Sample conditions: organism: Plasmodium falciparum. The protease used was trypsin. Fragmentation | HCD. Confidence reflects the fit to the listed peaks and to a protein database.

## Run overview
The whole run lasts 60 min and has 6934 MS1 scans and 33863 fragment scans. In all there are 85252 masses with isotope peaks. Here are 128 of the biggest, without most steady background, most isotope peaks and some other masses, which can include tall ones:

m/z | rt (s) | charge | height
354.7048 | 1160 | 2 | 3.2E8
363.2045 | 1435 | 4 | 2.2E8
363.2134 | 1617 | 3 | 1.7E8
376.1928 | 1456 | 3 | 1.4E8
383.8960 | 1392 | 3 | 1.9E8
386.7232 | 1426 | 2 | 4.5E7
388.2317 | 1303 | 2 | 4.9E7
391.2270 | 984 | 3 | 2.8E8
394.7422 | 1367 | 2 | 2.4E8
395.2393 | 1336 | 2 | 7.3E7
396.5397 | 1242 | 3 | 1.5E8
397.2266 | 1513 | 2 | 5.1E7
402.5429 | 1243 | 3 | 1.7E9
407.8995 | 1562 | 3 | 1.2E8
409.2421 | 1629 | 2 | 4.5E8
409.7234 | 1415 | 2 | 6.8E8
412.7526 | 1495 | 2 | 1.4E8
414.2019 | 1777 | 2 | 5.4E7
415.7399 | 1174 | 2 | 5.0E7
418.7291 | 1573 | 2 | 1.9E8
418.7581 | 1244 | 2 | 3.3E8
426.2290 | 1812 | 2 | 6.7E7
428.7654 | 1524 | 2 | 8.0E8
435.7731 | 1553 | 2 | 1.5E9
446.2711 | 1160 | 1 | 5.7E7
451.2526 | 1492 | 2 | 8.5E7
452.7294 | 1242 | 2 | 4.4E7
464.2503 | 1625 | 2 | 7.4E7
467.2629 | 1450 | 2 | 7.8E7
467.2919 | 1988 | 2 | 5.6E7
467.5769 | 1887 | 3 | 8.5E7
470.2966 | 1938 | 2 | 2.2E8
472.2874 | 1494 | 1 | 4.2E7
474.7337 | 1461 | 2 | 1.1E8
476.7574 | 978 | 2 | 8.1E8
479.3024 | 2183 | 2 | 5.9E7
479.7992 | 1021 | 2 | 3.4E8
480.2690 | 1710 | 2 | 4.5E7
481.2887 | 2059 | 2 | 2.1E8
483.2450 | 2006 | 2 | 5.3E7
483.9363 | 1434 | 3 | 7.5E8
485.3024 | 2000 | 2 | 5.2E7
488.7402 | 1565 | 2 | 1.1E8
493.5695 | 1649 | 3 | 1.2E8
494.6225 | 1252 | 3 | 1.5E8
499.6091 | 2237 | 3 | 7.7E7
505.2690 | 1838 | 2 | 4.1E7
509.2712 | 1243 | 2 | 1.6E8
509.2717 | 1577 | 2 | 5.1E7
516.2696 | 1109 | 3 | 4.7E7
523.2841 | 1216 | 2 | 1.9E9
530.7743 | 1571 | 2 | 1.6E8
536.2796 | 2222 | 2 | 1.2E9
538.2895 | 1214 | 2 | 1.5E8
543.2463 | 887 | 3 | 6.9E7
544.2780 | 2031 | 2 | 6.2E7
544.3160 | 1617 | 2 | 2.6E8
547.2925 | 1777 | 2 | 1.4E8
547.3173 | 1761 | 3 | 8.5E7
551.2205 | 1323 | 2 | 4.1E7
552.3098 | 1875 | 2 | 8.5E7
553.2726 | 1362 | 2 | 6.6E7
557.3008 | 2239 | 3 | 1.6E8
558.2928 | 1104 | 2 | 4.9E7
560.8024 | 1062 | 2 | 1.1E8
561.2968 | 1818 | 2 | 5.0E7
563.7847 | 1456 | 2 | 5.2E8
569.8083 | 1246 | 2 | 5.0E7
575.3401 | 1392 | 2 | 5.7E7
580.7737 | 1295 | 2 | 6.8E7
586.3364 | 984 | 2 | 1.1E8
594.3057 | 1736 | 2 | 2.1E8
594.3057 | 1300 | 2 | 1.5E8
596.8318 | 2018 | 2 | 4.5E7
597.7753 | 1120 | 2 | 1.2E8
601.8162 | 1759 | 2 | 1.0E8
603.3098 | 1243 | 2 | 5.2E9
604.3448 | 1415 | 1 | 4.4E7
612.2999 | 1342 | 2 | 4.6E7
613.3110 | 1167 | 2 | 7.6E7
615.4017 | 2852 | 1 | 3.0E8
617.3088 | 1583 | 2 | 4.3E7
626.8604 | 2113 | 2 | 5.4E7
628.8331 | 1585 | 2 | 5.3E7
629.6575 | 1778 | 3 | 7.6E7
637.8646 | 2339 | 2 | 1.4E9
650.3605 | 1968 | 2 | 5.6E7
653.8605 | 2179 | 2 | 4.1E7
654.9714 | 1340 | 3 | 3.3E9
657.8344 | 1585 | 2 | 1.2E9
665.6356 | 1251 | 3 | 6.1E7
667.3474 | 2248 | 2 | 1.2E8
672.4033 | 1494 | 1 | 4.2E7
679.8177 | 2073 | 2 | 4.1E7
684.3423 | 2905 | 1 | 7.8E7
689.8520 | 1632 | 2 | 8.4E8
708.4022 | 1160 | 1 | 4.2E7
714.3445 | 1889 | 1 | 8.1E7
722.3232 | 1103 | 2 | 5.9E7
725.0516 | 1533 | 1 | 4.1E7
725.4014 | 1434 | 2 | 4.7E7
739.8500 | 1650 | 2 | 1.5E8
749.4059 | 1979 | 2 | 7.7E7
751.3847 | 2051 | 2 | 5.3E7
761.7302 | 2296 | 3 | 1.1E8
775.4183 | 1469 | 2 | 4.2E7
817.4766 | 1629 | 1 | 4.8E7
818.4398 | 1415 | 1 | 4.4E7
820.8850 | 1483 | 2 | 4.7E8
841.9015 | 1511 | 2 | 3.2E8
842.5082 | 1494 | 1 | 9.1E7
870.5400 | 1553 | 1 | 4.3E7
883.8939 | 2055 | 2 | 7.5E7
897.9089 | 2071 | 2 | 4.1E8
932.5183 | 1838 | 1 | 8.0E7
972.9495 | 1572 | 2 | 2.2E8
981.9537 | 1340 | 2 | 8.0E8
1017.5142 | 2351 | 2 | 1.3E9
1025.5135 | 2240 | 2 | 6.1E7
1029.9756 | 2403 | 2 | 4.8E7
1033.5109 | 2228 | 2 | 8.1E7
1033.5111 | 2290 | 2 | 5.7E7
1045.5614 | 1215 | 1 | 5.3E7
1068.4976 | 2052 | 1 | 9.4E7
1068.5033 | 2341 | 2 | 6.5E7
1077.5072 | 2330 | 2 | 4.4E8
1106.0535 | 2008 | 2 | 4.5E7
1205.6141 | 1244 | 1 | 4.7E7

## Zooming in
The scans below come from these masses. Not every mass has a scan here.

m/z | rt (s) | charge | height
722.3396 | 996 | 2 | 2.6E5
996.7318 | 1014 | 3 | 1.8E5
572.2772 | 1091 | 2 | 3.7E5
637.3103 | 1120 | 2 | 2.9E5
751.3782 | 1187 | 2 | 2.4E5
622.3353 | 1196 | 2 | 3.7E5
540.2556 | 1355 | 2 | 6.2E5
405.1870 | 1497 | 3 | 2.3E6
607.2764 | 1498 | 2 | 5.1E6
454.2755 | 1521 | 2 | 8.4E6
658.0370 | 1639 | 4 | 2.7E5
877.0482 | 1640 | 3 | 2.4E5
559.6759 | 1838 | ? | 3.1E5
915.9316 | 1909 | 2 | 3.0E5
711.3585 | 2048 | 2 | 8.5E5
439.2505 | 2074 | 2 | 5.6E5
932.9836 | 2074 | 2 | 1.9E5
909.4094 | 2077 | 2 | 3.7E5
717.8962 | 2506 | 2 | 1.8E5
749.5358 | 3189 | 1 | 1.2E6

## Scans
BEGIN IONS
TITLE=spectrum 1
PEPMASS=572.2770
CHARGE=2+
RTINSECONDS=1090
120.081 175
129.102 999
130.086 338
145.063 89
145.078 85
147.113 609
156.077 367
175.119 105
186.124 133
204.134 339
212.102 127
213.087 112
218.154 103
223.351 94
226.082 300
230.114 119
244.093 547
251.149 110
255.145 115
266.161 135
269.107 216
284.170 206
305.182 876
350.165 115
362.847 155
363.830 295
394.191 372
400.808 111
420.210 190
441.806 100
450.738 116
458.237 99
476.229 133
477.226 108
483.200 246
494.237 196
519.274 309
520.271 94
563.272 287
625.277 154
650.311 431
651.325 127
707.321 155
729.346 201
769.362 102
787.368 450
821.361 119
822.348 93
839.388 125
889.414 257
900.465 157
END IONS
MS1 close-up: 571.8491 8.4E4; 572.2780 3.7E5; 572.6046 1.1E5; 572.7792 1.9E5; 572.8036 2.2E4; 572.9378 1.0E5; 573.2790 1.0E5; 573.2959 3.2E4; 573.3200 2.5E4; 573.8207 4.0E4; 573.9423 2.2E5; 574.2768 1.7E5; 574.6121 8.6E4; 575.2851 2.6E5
Labelled peaks: 147.11 = y1 +K; 204.13 = y2 +G; 305.18 = y3 +T; 420.21 = y4 +D; 519.27 = y5 +V; 650.31 = y6 +M; 787.37 = y7 +H; 394.19 = y7++; 900.47 = y8 +I; 450.74 = y8++; 244.09 = b2 +EN; 494.24 = b4 +IH; 625.28 = b5 +M; 129.10 = y1-H2O; 130.09 = y1-NH3; 186.12 = y2-H2O; 769.36 = y7-H2O; 226.08 = b2-H2O; 476.23 = b4-H2O; 707.32 = b6-NH3; 821.36 = b7-H2O; 822.35 = b7-NH3; 563.27 = p-H2O++; 251.15 = int IH; 269.11 = int HM; 483.20 = int HMVD
Best match: ENIHMVDTGK
Certainty: 99%

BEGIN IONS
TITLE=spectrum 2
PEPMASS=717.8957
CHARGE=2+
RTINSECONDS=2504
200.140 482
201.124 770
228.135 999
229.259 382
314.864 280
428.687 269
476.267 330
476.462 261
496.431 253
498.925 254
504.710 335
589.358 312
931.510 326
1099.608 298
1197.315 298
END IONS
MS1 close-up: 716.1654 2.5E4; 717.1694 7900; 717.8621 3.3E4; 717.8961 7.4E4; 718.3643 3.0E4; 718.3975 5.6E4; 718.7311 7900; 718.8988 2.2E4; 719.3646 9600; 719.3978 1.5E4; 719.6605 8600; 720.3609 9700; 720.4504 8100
Labelled peaks: 476.27 = y4; 589.36 = y5 +I; 931.51 = y8 +DNI; 228.14 = b2 +IN; 200.14 = a2; 201.12 = int IS
Best match: INIYDNIISEIK
Certainty: 90%

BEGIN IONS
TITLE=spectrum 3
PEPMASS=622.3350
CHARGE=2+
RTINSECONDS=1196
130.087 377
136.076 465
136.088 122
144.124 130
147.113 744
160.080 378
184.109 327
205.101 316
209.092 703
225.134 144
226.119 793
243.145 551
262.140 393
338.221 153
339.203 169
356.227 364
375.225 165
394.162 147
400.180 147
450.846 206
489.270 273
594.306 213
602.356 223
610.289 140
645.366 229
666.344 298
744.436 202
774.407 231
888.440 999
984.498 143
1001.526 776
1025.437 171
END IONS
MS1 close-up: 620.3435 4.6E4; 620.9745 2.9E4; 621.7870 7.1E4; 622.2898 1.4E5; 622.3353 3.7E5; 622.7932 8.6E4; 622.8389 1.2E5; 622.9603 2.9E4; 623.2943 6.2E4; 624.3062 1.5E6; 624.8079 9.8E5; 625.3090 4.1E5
Labelled peaks: 147.11 = y1 +K; 262.14 = y2 +D; 375.23 = y3 +I; 489.27 = y4 +N; 602.36 = y5 +I; 774.41 = y7 +GD; 888.44 = y8 +N; 1001.53 = y9 +I; 243.15 = b2 +NK; 356.23 = b3 +I; 130.09 = y1-NH3; 984.50 = y9-NH3; 225.13 = b2-H2O; 226.12 = b2-NH3; 338.22 = b3-H2O; 339.20 = b3-NH3; 400.18 = int INGD
Best match: NKINGDINIDK
Certainty: 99%

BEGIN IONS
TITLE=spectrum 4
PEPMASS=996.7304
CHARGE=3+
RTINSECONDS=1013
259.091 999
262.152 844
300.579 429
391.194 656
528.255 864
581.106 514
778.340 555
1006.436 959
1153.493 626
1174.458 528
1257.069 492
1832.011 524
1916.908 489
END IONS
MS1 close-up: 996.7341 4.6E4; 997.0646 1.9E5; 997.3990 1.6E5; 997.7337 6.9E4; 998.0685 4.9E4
Labelled peaks: 262.15 = y2 +SR; 391.19 = y3 +E; 528.26 = y4 +H; 778.34 = y6 +SY; 1006.44 = y8 +NN; 1153.49 = y9 +F; 259.09 = b2 +EE
Best match: EEMSNNNNNNNSSSNGGAFNNSYHESR
Certainty: 90%

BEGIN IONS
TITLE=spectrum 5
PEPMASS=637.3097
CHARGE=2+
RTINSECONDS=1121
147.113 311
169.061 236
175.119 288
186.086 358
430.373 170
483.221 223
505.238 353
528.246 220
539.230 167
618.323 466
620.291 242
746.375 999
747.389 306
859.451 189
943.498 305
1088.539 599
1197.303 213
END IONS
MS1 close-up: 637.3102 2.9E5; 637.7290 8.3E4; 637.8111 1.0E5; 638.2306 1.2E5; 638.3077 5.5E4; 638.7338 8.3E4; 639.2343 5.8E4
Labelled peaks: 175.12 = y1 +R; 505.24 = y4 +NSE; 618.32 = y5 +I; 746.38 = y6 +Q; 859.45 = y7 +I; 1088.54 = y9 +DN; 186.09 = b2 +GQ; 528.25 = b5 +DNI; 169.06 = b2-NH3
Best match: GQDNIQINSER
Certainty: 99%

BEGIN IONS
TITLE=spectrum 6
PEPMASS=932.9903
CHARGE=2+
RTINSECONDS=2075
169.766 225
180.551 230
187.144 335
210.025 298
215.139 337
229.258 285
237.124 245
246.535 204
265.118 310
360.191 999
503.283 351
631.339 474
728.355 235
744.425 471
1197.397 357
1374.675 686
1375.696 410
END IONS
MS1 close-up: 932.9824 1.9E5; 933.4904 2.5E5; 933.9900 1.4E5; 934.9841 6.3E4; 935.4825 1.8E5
Labelled peaks: 503.28 = y4; 631.34 = y5 +Q; 744.43 = y6 +I; 1374.68 = y12; 215.14 = b2 +IT; 360.19 = b3-H2O; 187.14 = a2; 237.12 = int TY-CO; 265.12 = int TY
Best match: ITYLSNDNSIIQNELK
Certainty: 90%

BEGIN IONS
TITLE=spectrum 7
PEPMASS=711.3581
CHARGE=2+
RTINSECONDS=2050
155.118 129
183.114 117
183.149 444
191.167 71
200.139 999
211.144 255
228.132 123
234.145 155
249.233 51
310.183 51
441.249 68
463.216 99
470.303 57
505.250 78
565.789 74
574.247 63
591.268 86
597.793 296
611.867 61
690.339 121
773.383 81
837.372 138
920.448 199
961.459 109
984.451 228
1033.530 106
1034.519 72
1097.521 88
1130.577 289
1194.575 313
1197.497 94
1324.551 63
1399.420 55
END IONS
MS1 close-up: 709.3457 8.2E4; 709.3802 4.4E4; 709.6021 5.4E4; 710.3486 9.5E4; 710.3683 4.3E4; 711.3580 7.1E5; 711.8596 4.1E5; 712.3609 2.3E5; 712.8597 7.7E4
Labelled peaks: 234.15 = y2 +SK; 463.22 = y4 +ND; 591.27 = y5 +Q; 690.34 = y6 +V; 837.37 = y7 +M(ox); 984.45 = y8 +F; 1097.52 = y9 +L; 1194.58 = y10 +P; 597.79 = y10++; 228.13 = b2 +NI; 574.25 = y5-NH3; 920.45 = y8-CH4SO; 1033.53 = y9-CH4SO; 1130.58 = y10-CH4SO; 565.79 = y10-CH4SO++; 200.14 = a2; 183.15 = int IP-CO; 211.14 = int IP
Best match: NIPLFM(ox)VQNDSK
Certainty: 99%

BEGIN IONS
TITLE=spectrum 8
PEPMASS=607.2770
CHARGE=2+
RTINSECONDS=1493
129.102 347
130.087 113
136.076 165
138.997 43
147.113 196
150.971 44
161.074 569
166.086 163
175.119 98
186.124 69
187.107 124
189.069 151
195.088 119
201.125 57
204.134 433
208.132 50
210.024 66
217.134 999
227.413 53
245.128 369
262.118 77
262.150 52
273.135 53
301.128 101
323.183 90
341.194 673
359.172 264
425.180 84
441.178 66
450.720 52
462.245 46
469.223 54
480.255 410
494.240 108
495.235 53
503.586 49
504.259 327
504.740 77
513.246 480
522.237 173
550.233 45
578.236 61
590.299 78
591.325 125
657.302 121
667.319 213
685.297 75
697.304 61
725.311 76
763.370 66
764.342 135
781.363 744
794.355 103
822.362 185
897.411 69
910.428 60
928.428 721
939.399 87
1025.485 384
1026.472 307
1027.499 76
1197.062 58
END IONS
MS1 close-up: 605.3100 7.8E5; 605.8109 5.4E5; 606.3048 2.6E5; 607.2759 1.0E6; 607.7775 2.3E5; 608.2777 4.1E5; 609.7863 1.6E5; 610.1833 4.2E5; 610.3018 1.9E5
Labelled peaks: 147.11 = y1 +K; 204.13 = y2 +G; 341.19 = y3 +H; 504.26 = y4 +Y; 667.32 = y5 +Y; 781.36 = y6 +N; 928.43 = y7 +F; 1025.49 = y8 +P; 513.25 = y8++; 189.07 = b2 +GM; 129.10 = y1-H2O; 130.09 = y1-NH3; 186.12 = y2-H2O; 187.11 = y2-NH3; 323.18 = y3-H2O; 764.34 = y6-NH3; 161.07 = a2; 195.09 = int HG; 217.13 = int PF-CO; 245.13 = int PF; 262.12 = int FN; 273.14 = int YH-CO; 301.13 = int YH; 359.17 = int PFN; 425.18 = int FNY; 441.18 = int NYY; 522.24 = int PFNY; 578.24 = int NYYH; 685.30 = int PFNYY; 822.36 = int PFNYYH; 136.08 = imm(Y)
Best match: GMPFNYYHGK
Certainty: 99%

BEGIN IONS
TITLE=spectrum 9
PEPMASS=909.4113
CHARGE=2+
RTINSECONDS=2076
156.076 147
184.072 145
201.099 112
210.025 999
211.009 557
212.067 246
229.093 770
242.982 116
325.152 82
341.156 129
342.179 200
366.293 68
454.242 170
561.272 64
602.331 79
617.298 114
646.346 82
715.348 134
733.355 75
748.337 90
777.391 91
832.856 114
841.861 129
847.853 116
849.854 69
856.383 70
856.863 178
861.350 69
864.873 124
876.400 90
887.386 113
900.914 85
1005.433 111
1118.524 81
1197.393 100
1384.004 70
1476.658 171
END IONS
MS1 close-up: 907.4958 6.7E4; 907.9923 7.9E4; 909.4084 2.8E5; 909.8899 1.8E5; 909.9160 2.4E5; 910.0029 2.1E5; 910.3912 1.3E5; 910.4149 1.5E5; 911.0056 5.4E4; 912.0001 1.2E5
Labelled peaks: 156.08 = y1 +H; 341.16 = y3 +NA; 454.24 = y4 +L; 617.30 = y5 +Y; 748.34 = y6 +M; 876.40 = y7 +Q; 1005.43 = y8 +E; 1118.52 = y9 +I; 1476.66 = y13; 229.09 = b2 +NN; 342.18 = b3 +I; 212.07 = b2-NH3; 325.15 = b3-NH3; 201.10 = a2; 900.91 = p-NH3++
Best match: NNIGADDIEQMYLNAH
Certainty: 99%

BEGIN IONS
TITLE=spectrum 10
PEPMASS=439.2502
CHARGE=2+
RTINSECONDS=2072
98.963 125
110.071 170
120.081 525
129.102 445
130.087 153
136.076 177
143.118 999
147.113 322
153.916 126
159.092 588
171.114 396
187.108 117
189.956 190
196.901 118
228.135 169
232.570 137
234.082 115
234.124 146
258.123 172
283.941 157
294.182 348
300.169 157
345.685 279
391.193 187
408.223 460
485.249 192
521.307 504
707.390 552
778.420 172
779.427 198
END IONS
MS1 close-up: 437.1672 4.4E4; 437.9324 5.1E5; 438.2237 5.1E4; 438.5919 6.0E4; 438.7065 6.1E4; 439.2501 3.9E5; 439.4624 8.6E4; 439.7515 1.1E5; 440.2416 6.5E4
Labelled peaks: 147.11 = y1 +K; 294.18 = y2 +F; 408.22 = y3 +N; 521.31 = y4 +I; 707.39 = y5 +W; 778.42 = y6 +A; 171.11 = b2 +VA; 129.10 = y1-H2O; 130.09 = y1-NH3; 391.19 = y3-NH3; 345.69 = y5-NH3++; 143.12 = a2; 228.14 = int IN; 258.12 = int AW; 300.17 = int WI; 485.25 = int AWIN; 120.08 = imm(F); 159.09 = imm(W)
Best match: VAWINFK
Certainty: 99%

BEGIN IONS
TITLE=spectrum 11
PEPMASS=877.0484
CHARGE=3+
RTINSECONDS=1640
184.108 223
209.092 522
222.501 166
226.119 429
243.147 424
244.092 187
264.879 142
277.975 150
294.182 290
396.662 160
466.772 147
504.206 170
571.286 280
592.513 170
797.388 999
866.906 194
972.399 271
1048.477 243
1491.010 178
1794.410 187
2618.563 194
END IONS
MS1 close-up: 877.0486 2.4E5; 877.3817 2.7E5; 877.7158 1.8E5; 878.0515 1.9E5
Labelled peaks: 294.18 = y2 +FK; 571.29 = y4 +NY; 797.39 = y6 +PE; 1048.48 = y8 +NH; 972.40 = y16++; 243.15 = b2 +NK; 226.12 = b2-NH3; 244.09 = int NE; 504.21 = int PENY
Best match: NKNETVSGMDENFDNHPENYFK
Certainty: 90%

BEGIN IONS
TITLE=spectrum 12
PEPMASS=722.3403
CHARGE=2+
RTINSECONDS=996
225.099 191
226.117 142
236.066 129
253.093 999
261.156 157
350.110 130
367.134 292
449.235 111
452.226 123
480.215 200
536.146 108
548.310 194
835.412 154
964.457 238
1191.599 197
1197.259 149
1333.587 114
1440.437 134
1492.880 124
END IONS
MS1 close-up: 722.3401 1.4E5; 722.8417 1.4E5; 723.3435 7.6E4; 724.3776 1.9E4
Labelled peaks: 261.16 = y2 +NK; 449.24 = y4 +ST; 548.31 = y5 +V; 835.41 = y8 +ATD; 964.46 = y9 +E; 1191.60 = y11 +NI; 253.09 = b2 +DH; 367.13 = b3 +N; 480.22 = b4 +I; 350.11 = b3-NH3; 225.10 = a2; 452.23 = a4
Best match: DHNIEATDVSTNK
Certainty: 99%

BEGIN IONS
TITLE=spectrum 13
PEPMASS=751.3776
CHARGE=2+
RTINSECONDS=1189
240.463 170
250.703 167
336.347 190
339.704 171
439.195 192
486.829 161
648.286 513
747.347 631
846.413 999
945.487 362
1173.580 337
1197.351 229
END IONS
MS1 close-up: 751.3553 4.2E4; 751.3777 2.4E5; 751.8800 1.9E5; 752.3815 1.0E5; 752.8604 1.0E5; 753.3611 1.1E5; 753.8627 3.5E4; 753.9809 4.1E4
Labelled peaks: 648.29 = y5; 747.35 = y6 +V; 846.41 = y7 +V; 945.49 = y8 +V; 1173.58 = y10 +NN
Best match: ISQNNVVVNEEEK
Certainty: 90%

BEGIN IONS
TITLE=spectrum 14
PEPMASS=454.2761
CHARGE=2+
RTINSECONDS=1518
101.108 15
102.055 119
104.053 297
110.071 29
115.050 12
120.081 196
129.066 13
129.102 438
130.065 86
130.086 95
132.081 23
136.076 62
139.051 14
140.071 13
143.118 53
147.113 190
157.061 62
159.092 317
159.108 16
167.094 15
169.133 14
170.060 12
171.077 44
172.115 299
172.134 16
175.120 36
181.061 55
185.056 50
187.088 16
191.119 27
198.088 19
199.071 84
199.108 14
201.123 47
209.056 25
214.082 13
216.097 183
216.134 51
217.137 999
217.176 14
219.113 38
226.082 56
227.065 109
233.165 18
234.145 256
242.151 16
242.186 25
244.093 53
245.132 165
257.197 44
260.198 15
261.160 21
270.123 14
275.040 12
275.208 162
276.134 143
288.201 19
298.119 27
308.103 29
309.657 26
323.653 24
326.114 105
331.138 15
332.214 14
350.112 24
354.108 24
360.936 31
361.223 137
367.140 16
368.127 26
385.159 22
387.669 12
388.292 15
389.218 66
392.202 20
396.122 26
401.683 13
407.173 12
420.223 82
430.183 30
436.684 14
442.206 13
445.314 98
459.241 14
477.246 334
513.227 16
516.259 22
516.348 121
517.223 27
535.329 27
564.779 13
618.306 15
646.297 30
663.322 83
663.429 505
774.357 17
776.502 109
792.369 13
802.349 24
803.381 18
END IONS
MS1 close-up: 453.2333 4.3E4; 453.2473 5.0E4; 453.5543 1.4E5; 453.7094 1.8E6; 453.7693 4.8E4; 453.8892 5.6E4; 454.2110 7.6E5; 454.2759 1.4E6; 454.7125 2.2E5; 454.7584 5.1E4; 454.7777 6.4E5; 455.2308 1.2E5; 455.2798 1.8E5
Labelled peaks: 147.11 = y1 +K; 275.21 = y2 +K; 388.29 = y3 +I; 445.31 = y4 +G; 516.35 = y5 +A; 332.21 = y6++ +F; 776.50 = y7 +I; 245.13 = b2 +MI; 392.20 = b3 +F; 129.10 = y1-H2O; 130.09 = y1-NH3; 257.20 = y2-H2O; 217.14 = a2; 242.15 = int AGI; 276.13 = int FAG; 389.22 = int IFAG; 101.11 = imm(K); 104.05 = imm(M); 120.08 = imm(F)
Best match: MIFAGIKK
Certainty: 99%

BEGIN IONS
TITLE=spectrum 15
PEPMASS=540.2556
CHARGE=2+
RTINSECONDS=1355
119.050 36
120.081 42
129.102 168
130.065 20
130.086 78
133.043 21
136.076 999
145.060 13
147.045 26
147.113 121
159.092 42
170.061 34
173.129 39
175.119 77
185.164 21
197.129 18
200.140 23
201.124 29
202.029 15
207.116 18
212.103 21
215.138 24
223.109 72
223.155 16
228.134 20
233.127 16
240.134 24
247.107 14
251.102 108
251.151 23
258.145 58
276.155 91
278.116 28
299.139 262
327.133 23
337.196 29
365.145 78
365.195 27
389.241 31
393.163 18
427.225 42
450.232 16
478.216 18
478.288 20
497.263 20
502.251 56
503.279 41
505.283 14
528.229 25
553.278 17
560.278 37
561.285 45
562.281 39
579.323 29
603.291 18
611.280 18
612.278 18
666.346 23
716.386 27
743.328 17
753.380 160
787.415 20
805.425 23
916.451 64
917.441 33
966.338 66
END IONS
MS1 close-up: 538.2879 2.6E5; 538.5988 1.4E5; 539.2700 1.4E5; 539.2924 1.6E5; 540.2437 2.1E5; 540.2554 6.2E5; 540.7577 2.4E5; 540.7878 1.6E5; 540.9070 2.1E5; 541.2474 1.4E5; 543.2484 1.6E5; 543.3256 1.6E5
Labelled peaks: 147.11 = y1 +K; 276.16 = y2 +E; 389.24 = y3 +I; 503.28 = y4 +N; 666.35 = y5 +Y; 753.38 = y6 +S; 916.45 = y7 +Y; 327.13 = b2 +YY; 129.10 = y1-H2O; 130.09 = y1-NH3; 258.15 = y2-H2O; 299.14 = a2; 200.14 = int NI-CO; 223.11 = int YS-CO; 228.13 = int NI; 251.10 = int YS; 365.15 = int SYN; 136.08 = imm(Y)
Best match: YYSYNIEK
Certainty: 99%

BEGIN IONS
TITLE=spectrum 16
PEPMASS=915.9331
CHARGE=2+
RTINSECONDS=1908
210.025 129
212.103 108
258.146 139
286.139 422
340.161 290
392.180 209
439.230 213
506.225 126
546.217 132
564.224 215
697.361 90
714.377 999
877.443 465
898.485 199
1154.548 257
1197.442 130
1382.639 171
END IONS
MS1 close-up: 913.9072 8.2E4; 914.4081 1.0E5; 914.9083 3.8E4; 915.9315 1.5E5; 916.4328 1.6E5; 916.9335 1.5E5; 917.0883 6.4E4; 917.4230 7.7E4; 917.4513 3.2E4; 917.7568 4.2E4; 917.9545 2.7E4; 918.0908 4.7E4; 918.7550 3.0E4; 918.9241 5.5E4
Labelled peaks: 714.38 = y6; 877.44 = y7 +Y; 439.23 = y7++; 1154.55 = y9 +NY; 1382.64 = y11 +DI; 286.14 = b3 +GDL; 564.22 = b5 +YD; 697.36 = y6-NH3; 546.22 = b5-H2O; 258.15 = a3; 212.10 = int PN; 340.16 = int PNQ; 392.18 = int DLY; 506.23 = int YDIN
Best match: GDLYDINYYPNQVEK
Certainty: 90%

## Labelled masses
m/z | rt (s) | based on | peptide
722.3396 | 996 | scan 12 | DHNIEATDVSTNK
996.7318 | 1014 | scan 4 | EEMSNNNNNNNSSSNGGAFNNSYHESR
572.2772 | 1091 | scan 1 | ENIHMVDTGK
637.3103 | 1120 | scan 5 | GQDNIQINSER
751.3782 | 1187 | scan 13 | ISQNNVVVNEEEK
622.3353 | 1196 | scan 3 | NKINGDINIDK
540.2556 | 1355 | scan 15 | YYSYNIEK
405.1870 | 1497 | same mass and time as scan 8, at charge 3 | GMPFNYYHGK
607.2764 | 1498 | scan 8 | GMPFNYYHGK
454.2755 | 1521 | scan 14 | MIFAGIKK
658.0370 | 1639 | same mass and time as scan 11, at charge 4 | NKNETVSGMDENFDNHPENYFK
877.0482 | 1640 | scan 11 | NKNETVSGMDENFDNHPENYFK
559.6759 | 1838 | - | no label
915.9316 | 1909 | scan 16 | GDLYDINYYPNQVEK
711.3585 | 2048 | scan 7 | NIPLFM(ox)VQNDSK
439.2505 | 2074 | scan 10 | VAWINFK
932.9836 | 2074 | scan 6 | ITYLSNDNSIIQNELK
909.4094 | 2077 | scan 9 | NNIGADDIEQMYLNAH
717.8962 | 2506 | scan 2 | INIYDNIISEIK
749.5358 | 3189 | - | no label